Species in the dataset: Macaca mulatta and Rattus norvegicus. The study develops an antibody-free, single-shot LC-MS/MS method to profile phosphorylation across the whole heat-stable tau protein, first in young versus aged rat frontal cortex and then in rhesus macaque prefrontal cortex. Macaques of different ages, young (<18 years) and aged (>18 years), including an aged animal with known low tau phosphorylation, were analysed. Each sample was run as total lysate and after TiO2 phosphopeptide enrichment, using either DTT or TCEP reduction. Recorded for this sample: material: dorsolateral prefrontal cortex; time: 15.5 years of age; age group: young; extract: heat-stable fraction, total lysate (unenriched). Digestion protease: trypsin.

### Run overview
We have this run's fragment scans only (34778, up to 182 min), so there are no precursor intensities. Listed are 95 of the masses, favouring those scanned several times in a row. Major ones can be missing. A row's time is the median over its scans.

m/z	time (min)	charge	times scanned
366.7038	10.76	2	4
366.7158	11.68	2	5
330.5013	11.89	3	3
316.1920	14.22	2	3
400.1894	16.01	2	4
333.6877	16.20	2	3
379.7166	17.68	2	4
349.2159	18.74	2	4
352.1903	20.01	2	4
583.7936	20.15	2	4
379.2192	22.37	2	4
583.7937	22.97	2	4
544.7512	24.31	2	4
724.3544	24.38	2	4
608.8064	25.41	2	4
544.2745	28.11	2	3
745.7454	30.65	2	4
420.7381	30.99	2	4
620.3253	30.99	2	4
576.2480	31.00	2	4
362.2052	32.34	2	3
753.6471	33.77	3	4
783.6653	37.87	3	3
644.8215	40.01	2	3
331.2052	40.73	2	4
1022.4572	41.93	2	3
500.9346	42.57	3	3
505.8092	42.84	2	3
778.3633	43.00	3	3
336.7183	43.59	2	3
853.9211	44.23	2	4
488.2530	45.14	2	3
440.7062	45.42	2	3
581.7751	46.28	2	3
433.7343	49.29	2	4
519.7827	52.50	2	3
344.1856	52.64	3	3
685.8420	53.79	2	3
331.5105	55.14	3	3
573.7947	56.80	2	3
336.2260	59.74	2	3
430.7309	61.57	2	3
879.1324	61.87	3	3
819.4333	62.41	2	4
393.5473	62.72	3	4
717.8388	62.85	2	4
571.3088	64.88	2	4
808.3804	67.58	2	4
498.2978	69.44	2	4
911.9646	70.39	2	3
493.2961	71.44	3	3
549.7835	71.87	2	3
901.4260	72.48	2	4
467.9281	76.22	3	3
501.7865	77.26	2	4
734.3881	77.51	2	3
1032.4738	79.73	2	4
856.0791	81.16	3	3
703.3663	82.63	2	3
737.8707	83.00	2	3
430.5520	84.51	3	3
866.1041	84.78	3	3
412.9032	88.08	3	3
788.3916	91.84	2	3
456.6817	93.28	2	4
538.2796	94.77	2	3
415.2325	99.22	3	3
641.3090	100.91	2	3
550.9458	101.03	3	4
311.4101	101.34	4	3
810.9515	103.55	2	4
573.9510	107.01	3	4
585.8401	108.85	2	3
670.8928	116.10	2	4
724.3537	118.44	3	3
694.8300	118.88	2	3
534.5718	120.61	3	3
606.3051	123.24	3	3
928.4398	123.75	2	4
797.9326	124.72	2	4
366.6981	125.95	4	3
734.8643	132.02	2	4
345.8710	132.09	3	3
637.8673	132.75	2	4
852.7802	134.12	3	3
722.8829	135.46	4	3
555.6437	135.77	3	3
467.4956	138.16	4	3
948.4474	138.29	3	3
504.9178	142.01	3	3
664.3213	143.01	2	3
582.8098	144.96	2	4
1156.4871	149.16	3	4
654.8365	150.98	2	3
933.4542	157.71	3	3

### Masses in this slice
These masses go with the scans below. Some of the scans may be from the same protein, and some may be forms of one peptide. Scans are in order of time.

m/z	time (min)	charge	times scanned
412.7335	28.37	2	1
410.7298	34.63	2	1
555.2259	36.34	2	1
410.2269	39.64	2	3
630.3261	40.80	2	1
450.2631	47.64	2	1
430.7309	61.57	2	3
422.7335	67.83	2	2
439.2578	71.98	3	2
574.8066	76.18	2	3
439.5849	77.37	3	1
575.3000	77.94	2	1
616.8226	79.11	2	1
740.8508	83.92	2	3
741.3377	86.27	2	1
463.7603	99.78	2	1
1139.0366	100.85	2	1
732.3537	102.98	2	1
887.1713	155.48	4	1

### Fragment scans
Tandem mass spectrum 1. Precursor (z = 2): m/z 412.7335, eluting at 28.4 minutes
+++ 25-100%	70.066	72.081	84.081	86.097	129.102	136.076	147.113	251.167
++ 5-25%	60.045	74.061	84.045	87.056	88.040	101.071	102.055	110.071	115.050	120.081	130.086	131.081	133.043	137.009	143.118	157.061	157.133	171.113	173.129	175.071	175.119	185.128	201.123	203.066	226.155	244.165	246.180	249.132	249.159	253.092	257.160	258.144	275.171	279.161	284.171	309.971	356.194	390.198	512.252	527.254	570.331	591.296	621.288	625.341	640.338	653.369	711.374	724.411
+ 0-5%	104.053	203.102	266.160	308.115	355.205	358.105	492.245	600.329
Best candidate: IALHN[+0.9840]QK [almost certain]
Peak assignments:
* 84.045 = imm. Q-NH3
* 84.081 = imm. K-NH3
* 86.097 = imm. L/I
* 101.071 = imm. Q
* 110.071 = imm. H
* 129.102 = y1-H2O+
* 130.086 = y1-NH3+
* 147.113 = y1+
* 157.133 = a2+
* 185.128 = b2+
* 257.160 = y2-H2O+
* 258.144 = y2-NH3+
* 275.171 = y2+
* 356.194 = y6++
* 390.198 = y3+
* 527.254 = y4+
* 640.338 = y5+
* 711.374 = y6+

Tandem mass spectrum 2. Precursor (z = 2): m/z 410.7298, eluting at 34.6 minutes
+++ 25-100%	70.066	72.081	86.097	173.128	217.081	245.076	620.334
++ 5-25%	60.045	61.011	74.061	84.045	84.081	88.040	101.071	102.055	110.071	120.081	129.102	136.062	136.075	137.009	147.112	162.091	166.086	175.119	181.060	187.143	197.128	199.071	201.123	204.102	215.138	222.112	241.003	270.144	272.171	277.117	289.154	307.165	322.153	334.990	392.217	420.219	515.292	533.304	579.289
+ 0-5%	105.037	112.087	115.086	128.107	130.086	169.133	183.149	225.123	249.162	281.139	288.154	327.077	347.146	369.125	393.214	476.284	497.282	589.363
Best candidate: TVSIGTSR [almost certain]
Peak assignments:
* 60.045 = imm. S
* 72.081 = imm. V
* 74.061 = a1+
* 86.097 = imm. L/I
* 112.087 = imm. R-NH3
* 173.128 = a2+
* 175.119 = y1+
* 201.123 = b2+
* 270.144 = b3-H2O+
* 288.154 = b3+
* 420.219 = y4+
* 515.292 = y5-H2O+
* 533.304 = y5+
* 620.334 = y6+

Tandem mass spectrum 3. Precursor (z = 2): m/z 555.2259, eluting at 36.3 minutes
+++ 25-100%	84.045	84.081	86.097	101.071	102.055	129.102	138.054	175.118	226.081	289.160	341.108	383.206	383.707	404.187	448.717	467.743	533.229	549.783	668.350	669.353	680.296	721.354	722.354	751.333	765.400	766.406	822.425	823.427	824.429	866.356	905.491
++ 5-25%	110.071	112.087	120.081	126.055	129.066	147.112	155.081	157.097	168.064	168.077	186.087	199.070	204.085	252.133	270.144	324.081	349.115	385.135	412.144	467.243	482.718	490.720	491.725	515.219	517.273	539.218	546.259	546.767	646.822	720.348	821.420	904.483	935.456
Best candidate: ENDAFEDGGR [almost certain]
Peak assignments:
* 84.045 = imm. E-H2O
* 102.055 = a1+
* 112.087 = imm. R-NH3
* 120.081 = imm. F
* 175.118 = y1+
* 226.081 = b2-H2O+
* 289.160 = y3+
* 341.108 = b3-H2O+
* 404.187 = y4+
* 412.144 = b4-H2O+
* 515.219 = y5-H2O+
* 533.229 = y5+
* 680.296 = y6+
* 751.333 = y7+
* 866.356 = y8+

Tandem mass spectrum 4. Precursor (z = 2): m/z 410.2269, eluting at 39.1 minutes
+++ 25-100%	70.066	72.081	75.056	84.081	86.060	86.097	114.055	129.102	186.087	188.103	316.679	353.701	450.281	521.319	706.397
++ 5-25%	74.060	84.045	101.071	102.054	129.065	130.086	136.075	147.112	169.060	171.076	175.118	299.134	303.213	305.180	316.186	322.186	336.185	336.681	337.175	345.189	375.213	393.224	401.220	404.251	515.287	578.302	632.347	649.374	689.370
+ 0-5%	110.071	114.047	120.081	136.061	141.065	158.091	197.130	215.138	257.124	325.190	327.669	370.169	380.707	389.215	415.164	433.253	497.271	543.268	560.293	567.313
Best candidate: [+42.0106]-AGQAFRK [almost certain]
Peak assignments:
* 84.045 = imm. Q-NH3
* 84.081 = imm. K-NH3
* 86.060 = a1+
* 101.071 = imm. Q
* 114.055 = b1+
* 120.081 = imm. F
* 129.102 = y1-H2O+
* 130.086 = y1-NH3+
* 147.112 = y1+
* 158.091 = internal GQ-CO
* 171.076 = b2+
* 186.087 = internal GQ
* 257.124 = internal GQA
* 299.134 = b3+
* 303.213 = y2+
* 316.679 = y5-NH3++
* 325.190 = y5++
* 337.175 = b6++
* 345.189 = y6-NH3++
* 353.701 = y6++
* 370.169 = b4+
* 375.213 = internal AFR
* 401.220 = precursor-H2O++
* 433.253 = y3-NH3+
* 450.281 = y3+
* 521.319 = y4+
* 632.347 = y5-NH3+
* 649.374 = y5+
* 689.370 = y6-NH3+
* 706.397 = y6+

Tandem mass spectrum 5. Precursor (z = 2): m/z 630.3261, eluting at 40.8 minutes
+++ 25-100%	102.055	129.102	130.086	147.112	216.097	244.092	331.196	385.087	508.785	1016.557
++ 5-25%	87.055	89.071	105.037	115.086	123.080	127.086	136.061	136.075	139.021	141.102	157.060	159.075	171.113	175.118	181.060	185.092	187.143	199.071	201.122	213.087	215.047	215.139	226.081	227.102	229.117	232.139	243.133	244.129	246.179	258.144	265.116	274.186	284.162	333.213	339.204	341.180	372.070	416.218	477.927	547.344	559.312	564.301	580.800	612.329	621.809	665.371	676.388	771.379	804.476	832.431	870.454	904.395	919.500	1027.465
Best candidate: NEPDKETSLVK [almost certain]
Peak assignments:
* 87.055 = a1+
* 102.055 = imm. E
* 129.102 = y1-H2O+
* 130.086 = y1-NH3+
* 147.112 = y1+
* 185.092 = internal PD-CO
* 201.122 = internal SL
* 213.087 = internal PD
* 216.097 = a2+
* 226.081 = b2-H2O+
* 227.102 = internal EP
* 244.092 = b2+
* 244.129 = internal DK
* 246.179 = y2+
* 258.144 = internal KE
* 341.180 = internal PDK
* 508.785 = y9++
* 547.344 = y5+
* 564.301 = y10-H2O++
* 621.809 = precursor-NH3++
* 676.388 = y6+
* 804.476 = y7+
* 919.500 = y8+
* 1016.557 = y9+

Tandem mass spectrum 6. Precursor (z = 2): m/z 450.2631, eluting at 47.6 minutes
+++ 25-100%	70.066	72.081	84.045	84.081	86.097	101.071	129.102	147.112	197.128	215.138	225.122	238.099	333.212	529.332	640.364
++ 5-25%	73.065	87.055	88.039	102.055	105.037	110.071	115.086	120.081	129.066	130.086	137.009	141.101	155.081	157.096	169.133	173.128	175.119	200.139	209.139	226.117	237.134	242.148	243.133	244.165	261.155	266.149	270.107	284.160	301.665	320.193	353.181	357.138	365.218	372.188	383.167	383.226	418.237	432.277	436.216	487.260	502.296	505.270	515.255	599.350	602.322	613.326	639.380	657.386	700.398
Best candidate: EIQPVSVK [almost certain]
Peak assignments:
* 70.066 = imm. P
* 72.081 = imm. V
* 84.045 = imm. E-H2O
* 84.081 = imm. K-NH3
* 86.097 = imm. L/I
* 101.071 = imm. Q
* 102.055 = a1+
* 129.102 = y1-H2O+
* 130.086 = y1-NH3+
* 147.112 = y1+
* 169.133 = internal PV-CO
* 197.128 = internal PV
* 215.138 = a2+
* 225.122 = b2-H2O+
* 226.117 = internal QP
* 242.148 = internal IQ
* 243.133 = b2+
* 266.149 = internal PVS-H2O
* 284.160 = internal PVS
* 320.193 = y6-H2O++
* 333.212 = y3+
* 353.181 = b3-H2O+
* 383.226 = internal PVSV
* 432.277 = y4+
* 529.332 = y5+
* 639.380 = y6-H2O+
* 640.364 = y6-NH3+
* 657.386 = y6+

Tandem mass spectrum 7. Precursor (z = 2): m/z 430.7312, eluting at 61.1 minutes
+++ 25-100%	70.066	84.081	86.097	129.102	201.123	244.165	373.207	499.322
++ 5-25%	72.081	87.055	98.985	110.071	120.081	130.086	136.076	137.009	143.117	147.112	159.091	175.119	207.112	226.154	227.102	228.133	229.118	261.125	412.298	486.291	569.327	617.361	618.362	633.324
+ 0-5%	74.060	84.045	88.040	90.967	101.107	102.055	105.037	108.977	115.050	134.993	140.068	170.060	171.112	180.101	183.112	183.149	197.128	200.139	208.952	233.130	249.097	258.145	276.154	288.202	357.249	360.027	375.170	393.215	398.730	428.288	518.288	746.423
Best candidate: GGIM[+15.9949]LPEK [almost certain]
Peak assignments:
* 70.066 = imm. P
* 84.045 = imm. E-H2O
* 84.081 = imm. K-NH3
* 86.097 = imm. L/I
* 87.055 = a2+
* 101.107 = imm. K
* 102.055 = imm. E
* 115.050 = b2+
* 129.102 = y1-H2O+
* 130.086 = y1-NH3+
* 147.112 = y1+
* 200.139 = a3+
* 228.133 = b3+
* 258.145 = y2-H2O+
* 276.154 = y2+
* 373.207 = y3+
* 375.170 = b4+
* 393.215 = y7-H2O++
* 398.730 = precursor-CH4SO++
* 486.291 = y4+
* 569.327 = y5-CH4SO+
* 633.324 = y5+

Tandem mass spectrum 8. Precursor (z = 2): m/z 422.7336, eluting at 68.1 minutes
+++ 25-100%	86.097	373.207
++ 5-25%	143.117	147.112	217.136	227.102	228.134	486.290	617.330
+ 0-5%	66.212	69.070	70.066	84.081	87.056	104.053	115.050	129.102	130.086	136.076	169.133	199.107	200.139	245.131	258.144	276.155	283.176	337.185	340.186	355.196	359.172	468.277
Relative to scan 7, this peptide measures about 16.00 Da lighter. Recurring here: that scan's b2+, b3+, y1+, y2+, y3+ and y4+. Moved by the same mass: scan 7's b4+ to 359.172, y5+ to 617.330.
Best candidate: GGIMLPEK [almost certain]
Peak assignments:
* 70.066 = imm. P
* 84.081 = imm. K-NH3
* 86.097 = imm. L/I
* 87.056 = a2+
* 104.053 = imm. M
* 115.050 = b2+
* 129.102 = y1-H2O+
* 130.086 = y1-NH3+
* 147.112 = y1+
* 199.107 = internal PE-CO
* 200.139 = a3+
* 217.136 = internal IM-CO
* 227.102 = internal PE
* 228.134 = b3+
* 245.131 = internal IM
* 258.144 = y2-H2O+
* 276.155 = y2+
* 340.186 = internal LPE
* 355.196 = y3-H2O+
* 359.172 = b4+
* 373.207 = y3+
* 468.277 = y4-H2O+
* 486.290 = y4+
* 617.330 = y5+

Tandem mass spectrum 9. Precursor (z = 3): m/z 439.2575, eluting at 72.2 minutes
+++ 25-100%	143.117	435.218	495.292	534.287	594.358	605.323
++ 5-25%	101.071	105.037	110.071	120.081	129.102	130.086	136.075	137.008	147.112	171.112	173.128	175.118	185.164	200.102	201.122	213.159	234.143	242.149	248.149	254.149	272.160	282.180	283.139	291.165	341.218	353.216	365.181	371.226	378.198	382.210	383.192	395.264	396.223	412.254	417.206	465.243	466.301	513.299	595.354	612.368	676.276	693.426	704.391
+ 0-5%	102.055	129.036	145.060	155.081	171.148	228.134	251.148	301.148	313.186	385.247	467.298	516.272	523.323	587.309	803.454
Best candidate: VLQATVVAVGSGSK [almost certain]
Peak assignments:
* 101.071 = imm. Q
* 129.102 = y1-H2O+
* 130.086 = y1-NH3+
* 143.117 = internal VA-CO
* 145.060 = internal GS
* 147.112 = y1+
* 171.112 = internal VA
* 173.128 = internal TV-CO
* 185.164 = a2+
* 200.102 = internal QA
* 201.122 = internal TV
* 213.159 = b2+
* 228.134 = internal AVG
* 234.143 = y2+
* 242.149 = internal LQ
* 254.149 = internal ATV-H2O
* 272.160 = internal ATV
* 283.139 = internal QAT-H2O
* 291.165 = y3+
* 301.148 = internal QAT
* 313.186 = internal LQA
* 341.218 = b3+
* 371.226 = internal ATVV
* 378.198 = y4+
* 412.254 = b4+
* 417.206 = y5-H2O+
* 435.218 = y5+
* 495.292 = b5-H2O+
* 513.299 = b5+
* 516.272 = y6-H2O+
* 534.287 = y6+
* 587.309 = y7-H2O+
* 594.358 = b6-H2O+
* 605.323 = y7+
* 612.368 = b6+
* 693.426 = b7-H2O+
* 704.391 = y8+
* 803.454 = y9+

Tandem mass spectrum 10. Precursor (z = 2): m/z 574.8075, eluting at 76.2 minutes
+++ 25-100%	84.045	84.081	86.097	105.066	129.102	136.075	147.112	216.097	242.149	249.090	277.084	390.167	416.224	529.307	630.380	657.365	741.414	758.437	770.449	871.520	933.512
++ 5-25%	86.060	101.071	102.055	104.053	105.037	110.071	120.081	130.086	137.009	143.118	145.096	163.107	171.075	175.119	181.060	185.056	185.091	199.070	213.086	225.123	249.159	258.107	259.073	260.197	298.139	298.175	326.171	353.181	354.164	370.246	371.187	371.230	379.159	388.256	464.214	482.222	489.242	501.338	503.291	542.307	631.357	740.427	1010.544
Best candidate: SQYLQLGPSR [highly likely]
Peak assignments:
* 84.045 = imm. Q-NH3
* 86.097 = imm. L/I
* 101.071 = imm. Q
* 136.075 = imm. Y
* 175.119 = y1+
* 199.070 = b2-NH3+
* 216.097 = b2+
* 379.159 = b3+
* 416.224 = y4+
* 529.307 = y5+
* 657.365 = y6+
* 770.449 = y7+
* 933.512 = y8+
Probably co-isolated: M[+15.9949]ELQEIQLK, 2+, precursor 574.31. Ions: y1+ 147.112, y2+ 260.197, b2+ 277.084, y3+ 388.256, b3+ 390.167, y4+ 501.338, y5+ 630.380, y6+ 758.437, y7+ 871.520

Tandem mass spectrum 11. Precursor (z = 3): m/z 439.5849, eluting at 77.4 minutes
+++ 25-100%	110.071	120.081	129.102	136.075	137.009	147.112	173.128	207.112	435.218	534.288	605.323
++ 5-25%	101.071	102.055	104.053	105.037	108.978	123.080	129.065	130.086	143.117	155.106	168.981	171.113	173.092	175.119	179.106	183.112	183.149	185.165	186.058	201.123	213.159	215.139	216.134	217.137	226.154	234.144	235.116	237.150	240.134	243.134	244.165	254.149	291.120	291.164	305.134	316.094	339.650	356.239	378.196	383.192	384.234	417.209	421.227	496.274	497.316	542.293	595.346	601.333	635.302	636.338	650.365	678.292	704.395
Against scan 9, this peptide measures about 0.98 Da heavier. Recurring here: that scan's y1+, y2+, y3+, y4+, y5+, y6+, y7+ and y8+.
Best candidate: VLQ[+0.9840]ATVVAVGSGSK [highly likely]
Peak assignments:
* 129.102 = y1-H2O+
* 130.086 = y1-NH3+
* 147.112 = y1+
* 185.165 = a2+
* 213.159 = b2+
* 216.134 = y2-H2O+
* 234.144 = y2+
* 291.164 = y3+
* 378.196 = y4+
* 417.209 = y5-H2O+
* 435.218 = y5+
* 496.274 = b5-H2O+
* 534.288 = y6+
* 595.346 = b6-H2O+
* 605.323 = y7+
* 704.395 = y8+

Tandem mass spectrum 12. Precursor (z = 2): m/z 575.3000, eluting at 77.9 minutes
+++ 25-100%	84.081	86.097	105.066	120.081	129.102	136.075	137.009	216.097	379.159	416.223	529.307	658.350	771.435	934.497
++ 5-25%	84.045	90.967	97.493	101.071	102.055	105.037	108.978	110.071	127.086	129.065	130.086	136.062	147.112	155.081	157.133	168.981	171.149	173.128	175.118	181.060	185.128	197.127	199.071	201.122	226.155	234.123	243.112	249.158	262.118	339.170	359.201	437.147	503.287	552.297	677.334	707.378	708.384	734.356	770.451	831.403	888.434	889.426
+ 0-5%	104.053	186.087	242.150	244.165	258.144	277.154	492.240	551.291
Relative to scan 10, this peptide measures about 0.98 Da heavier. The peaks in common include that scan's b2+, b3+, y1+, y4+ and y5+. Moved by the same mass: that scan's y6+ to 658.350, y7+ to 771.435, y8+ to 934.497.
Best candidate: SQYLQ[+0.9840]LGPSR [almost certain]
Peak assignments:
* 84.045 = imm. Q-NH3
* 86.097 = imm. L/I
* 101.071 = imm. Q
* 127.086 = internal GP-CO
* 136.075 = imm. Y
* 155.081 = internal GP
* 175.118 = y1+
* 199.071 = b2-NH3+
* 216.097 = b2+
* 249.158 = internal YL-CO
* 277.154 = internal YL
* 359.201 = y3+
* 379.159 = b3+
* 416.223 = y4+
* 492.240 = b4+
* 529.307 = y5+
* 658.350 = y6+
* 771.435 = y7+
* 888.434 = b8+
* 934.497 = y8+

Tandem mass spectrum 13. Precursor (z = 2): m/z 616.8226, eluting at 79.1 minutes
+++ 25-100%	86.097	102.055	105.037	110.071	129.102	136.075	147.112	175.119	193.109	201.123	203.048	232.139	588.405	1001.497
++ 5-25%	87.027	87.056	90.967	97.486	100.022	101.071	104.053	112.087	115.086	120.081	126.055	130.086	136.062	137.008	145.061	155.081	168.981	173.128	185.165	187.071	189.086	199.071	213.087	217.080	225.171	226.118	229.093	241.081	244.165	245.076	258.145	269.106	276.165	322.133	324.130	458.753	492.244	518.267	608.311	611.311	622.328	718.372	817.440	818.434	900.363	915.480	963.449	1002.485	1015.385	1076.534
Best candidate: RLPEN[+0.9840]LYNGR [highly likely] / RLPENLYN[+0.9840]GR [less likely]
Localization is not certain.
Peak assignments (first sequence):
* 86.097 = imm. L/I
* 87.056 = imm. N
* 102.055 = imm. E
* 112.087 = imm. R-NH3
* 136.075 = imm. Y
* 175.119 = y1+
* 232.139 = y2+
* 492.244 = b8-H2O++
* 608.311 = precursor-NH3++
* 611.311 = b5+
* 622.328 = y5+
* 963.449 = y8+
* 1001.497 = b8+
* 1076.534 = y9+

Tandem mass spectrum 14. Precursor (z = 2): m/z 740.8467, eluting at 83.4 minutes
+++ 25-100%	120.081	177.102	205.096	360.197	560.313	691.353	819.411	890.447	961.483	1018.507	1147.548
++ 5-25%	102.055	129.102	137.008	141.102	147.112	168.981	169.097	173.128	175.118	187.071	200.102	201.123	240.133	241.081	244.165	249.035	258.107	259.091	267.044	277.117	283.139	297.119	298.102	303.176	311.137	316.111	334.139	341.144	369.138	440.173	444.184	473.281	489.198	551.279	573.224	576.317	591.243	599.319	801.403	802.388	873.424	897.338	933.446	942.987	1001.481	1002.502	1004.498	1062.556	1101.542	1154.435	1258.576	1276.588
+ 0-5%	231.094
Best candidate: GFEEGAAQMSLGQR [almost certain]
Peak assignments:
* 102.055 = imm. E
* 120.081 = imm. F
* 173.128 = internal SL-CO
* 175.118 = y1+
* 177.102 = a2+
* 187.071 = internal EG
* 200.102 = internal AQ
* 201.123 = internal SL
* 205.096 = b2+
* 241.081 = internal EE-H2O
* 258.107 = internal EGA
* 259.091 = internal EE
* 277.117 = internal FE
* 298.102 = internal EEG-H2O
* 303.176 = y2+
* 316.111 = internal EEG
* 334.139 = b3+
* 360.197 = y3+
* 473.281 = y4+
* 560.313 = y5+
* 573.224 = b6-H2O+
* 591.243 = b6+
* 691.353 = y6+
* 801.403 = y7-H2O+
* 802.388 = y7-NH3+
* 819.411 = y7+
* 873.424 = y8-NH3+
* 890.447 = y8+
* 961.483 = y9+
* 1001.481 = y10-NH3+
* 1018.507 = y10+
* 1147.548 = y11+
* 1258.576 = y12-H2O+
* 1276.588 = y12+

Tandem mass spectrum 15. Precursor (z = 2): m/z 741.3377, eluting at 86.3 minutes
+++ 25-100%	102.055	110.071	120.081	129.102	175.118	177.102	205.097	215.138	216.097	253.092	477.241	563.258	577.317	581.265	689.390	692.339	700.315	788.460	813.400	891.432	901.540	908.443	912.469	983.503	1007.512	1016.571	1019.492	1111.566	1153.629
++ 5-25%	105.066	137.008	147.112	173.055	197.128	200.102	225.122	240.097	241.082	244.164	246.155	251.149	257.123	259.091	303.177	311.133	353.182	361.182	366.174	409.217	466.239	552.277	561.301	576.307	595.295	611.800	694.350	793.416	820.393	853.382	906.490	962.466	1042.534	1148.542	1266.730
Compared with scan 14, the neutral mass is about 0.98 Da heavier. Shared peaks include scan 14's b2+ and y1+. Shifted by that mass: that scan's y3+ to 361.182, y5+ to 561.301, y6+ to 692.339, y7+ to 820.393, y8+ to 891.432.
Best candidate: GFEEGAAQMSLGQ[+0.9840]R [highly likely]
Peak assignments:
* 102.055 = imm. E
* 120.081 = imm. F
* 175.118 = y1+
* 177.102 = a2+
* 200.102 = internal GAA
* 205.097 = b2+
* 361.182 = y3+
* 561.301 = y5+
* 692.339 = y6+
* 820.393 = y7+
* 891.432 = y8+
* 962.466 = y9+
* 1019.492 = y10+
* 1148.542 = y11+

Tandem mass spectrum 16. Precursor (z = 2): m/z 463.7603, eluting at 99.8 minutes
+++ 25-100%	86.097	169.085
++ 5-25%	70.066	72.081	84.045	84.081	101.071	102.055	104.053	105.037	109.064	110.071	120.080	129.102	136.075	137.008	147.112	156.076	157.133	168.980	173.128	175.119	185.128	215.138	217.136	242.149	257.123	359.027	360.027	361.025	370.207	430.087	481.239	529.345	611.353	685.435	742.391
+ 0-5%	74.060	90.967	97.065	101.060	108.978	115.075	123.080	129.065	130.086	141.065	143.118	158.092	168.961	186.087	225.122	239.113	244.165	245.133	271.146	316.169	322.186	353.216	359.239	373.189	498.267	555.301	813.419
Best candidate: LAMLQLTH [almost certain]
Peak assignments:
* 74.060 = imm. T
* 84.045 = imm. Q-NH3
* 86.097 = imm. L/I
* 101.071 = imm. Q
* 104.053 = imm. M
* 110.071 = imm. H
* 156.076 = y1+
* 157.133 = a2+
* 185.128 = b2+
* 239.113 = y2-H2O+
* 257.123 = y2+
* 316.169 = b3+
* 370.207 = y3+
* 373.189 = internal MLQ
* 481.239 = y4-NH3+
* 498.267 = y4+
* 611.353 = y5+
* 742.391 = y6+
* 813.419 = y7+

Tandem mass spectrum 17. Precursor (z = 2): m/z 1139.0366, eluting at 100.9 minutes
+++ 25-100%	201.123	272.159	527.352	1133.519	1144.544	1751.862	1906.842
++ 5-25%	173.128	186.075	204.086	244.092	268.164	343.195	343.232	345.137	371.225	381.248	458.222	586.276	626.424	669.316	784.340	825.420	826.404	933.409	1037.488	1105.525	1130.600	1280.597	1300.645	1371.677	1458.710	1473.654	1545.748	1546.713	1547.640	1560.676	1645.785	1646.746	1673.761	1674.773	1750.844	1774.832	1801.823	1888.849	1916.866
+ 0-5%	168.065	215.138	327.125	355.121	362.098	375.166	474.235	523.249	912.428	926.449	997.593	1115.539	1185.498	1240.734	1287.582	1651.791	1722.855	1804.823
Best candidate: SLAVCEESSARPGGESLQDQTL [almost certain]
Peak assignments:
* 173.128 = a2+
* 201.123 = b2+
* 215.138 = y2-H2O+
* 244.092 = internal QD
* 272.159 = b3+
* 327.125 = internal DQT-H2O
* 343.195 = y3-H2O+
* 343.232 = a4+
* 345.137 = internal DQT
* 362.098 = internal CEE
* 371.225 = b4+
* 458.222 = y4-H2O+
* 474.235 = b5+
* 586.276 = y5-H2O+
* 1105.525 = a11+
* 1133.519 = b11+
* 1144.544 = y11+
* 1287.582 = b13+
* 1300.645 = y12+
* 1371.677 = y13+
* 1458.710 = y14+
* 1473.654 = b15+
* 1545.748 = y15+
* 1560.676 = b16+
* 1645.785 = a17+
* 1673.761 = b17+
* 1674.773 = y16+
* 1801.823 = b18+
* 1888.849 = y18-H2O+
* 1906.842 = y18+
* 1916.866 = b19+

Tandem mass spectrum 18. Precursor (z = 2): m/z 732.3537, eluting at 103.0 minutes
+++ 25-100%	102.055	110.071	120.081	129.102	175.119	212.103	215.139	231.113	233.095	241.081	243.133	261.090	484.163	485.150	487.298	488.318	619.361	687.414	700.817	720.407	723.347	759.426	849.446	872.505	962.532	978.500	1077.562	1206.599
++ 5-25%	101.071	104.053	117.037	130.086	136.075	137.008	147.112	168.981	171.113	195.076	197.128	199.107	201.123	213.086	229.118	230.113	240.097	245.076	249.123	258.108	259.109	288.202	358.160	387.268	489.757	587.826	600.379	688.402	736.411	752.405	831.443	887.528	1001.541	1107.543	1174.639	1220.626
Best candidate: QEEDLETMTVLR [almost certain]
Peak assignments:
* 101.071 = a1+
* 102.055 = imm. E
* 104.053 = imm. M
* 175.119 = y1+
* 230.113 = a2+
* 240.097 = b2-H2O+
* 241.081 = b2-NH3+
* 258.108 = b2+
* 288.202 = y2+
* 358.160 = internal EDL
* 387.268 = y3+
* 484.163 = b4-H2O+
* 485.150 = b4-NH3+
* 488.318 = y4+
* 619.361 = y5+
* 720.407 = y6+
* 723.347 = precursor-H2O++
* 831.443 = y7-H2O+
* 849.446 = y7+
* 962.532 = y8+
* 1077.562 = y9+
* 1206.599 = y10+
Probably co-isolated: LEIEPEWAYGKK, 2+, precursor 731.88. Ions: y1+ 147.112, b2+ 243.133, y6+ 752.405, y8+ 978.500, y9+ 1107.543, y10+ 1220.626

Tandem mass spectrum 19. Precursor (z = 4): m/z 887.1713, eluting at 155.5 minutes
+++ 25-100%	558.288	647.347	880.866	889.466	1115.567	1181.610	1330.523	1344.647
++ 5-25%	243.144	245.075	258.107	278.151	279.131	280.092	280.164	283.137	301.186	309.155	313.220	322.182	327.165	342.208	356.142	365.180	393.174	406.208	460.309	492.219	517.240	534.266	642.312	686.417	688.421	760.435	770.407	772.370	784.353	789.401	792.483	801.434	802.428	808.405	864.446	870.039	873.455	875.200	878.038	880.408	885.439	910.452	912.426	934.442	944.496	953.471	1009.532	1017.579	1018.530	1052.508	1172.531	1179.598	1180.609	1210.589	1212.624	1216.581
Best candidate: GDSPSESTGNGPPHLAHPNLDTFTPEELLQQMK with an M+1 precursor [about even] / GDSPSESTGN[+0.9840]GPPHLAHPNLDTFTPEELLQQMK [less likely]
The 1 Da shift has two readings: isotope or deamidation.
Peak assignments (first sequence):
* 278.151 = y2+
* 356.142 = internal PEE
* 406.208 = y3+
* 517.240 = y4-NH3+
* 534.266 = y4+
* 558.288 = y9++
* 647.347 = y5+
* 760.435 = y6+
* 889.466 = y7+
* 1018.530 = y8+
* 1115.567 = y9+

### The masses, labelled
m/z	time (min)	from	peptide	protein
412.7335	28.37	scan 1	IALHN[+0.9840]QK	CRTC1
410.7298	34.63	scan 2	TVSIGTSR	OPTN
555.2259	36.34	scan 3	ENDAFEDGGR	OPTN
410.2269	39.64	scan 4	[+42.0106]-AGQAFRK	10 kDa heat shock protein, mitochondrial (A0A8J8Y758)
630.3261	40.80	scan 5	NEPDKETSLVK	CEP170
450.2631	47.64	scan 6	EIQPVSVK	10 kDa heat shock protein, mitochondrial (A0A8J8Y758)
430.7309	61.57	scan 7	GGIM[+15.9949]LPEK	10 kDa heat shock protein, mitochondrial (A0A8J8Y758)
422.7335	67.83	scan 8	GGIMLPEK	10 kDa heat shock protein, mitochondrial (A0A8J8Y758)
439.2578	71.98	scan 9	VLQATVVAVGSGSK	10 kDa heat shock protein, mitochondrial (A0A8J8Y758)
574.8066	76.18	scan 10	SQYLQLGPSR	CRTC1
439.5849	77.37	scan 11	VLQ[+0.9840]ATVVAVGSGSK	10 kDa heat shock protein, mitochondrial (A0A8J8Y758)
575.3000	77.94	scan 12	SQYLQ[+0.9840]LGPSR	CRTC1
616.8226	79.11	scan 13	RLPEN[+0.9840]LYNGR (site uncertain)	Cytochrome b-c1 complex subunit 7 (G7MZT3)
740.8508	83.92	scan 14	GFEEGAAQMSLGQR	Fkbp1b
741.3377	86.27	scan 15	GFEEGAAQMSLGQ[+0.9840]R	Fkbp1b
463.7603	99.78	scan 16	LAMLQLTH	OPTN
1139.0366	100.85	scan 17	SLAVCEESSARPGGESLQDQTL	a variant or close relative of ARPP21
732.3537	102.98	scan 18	QEEDLETMTVLR	OPTN
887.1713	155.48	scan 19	GDSPSESTGNGPPHLAHPNLDTFTPEELLQQMK with an M+1 precursor (uncertain)	OPTN

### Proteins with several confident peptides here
- Scans 1, 10 and 12: 2 peptides of CREB regulated transcription coactivator 1 (CRTC1, F7H6Y1). These scans cover residues 14-20 and 48-57 of its 650 residues.
- Scans 2, 3, 16, 18 and 19: 5 peptides of Optineurin (OPTN, Q861Q8). These scans cover residues 13-45, 204-211, 380-387, 448-459 and 496-505 of its 571 residues.
- Scans 4, 6, 7, 8, 9 and 11: 4 peptides of 10 kDa heat shock protein, mitochondrial (EGK_03243, A0A8J8Y758). These scans cover residues 2-8, 29-36, 41-54 and 59-66 of its 102 residues.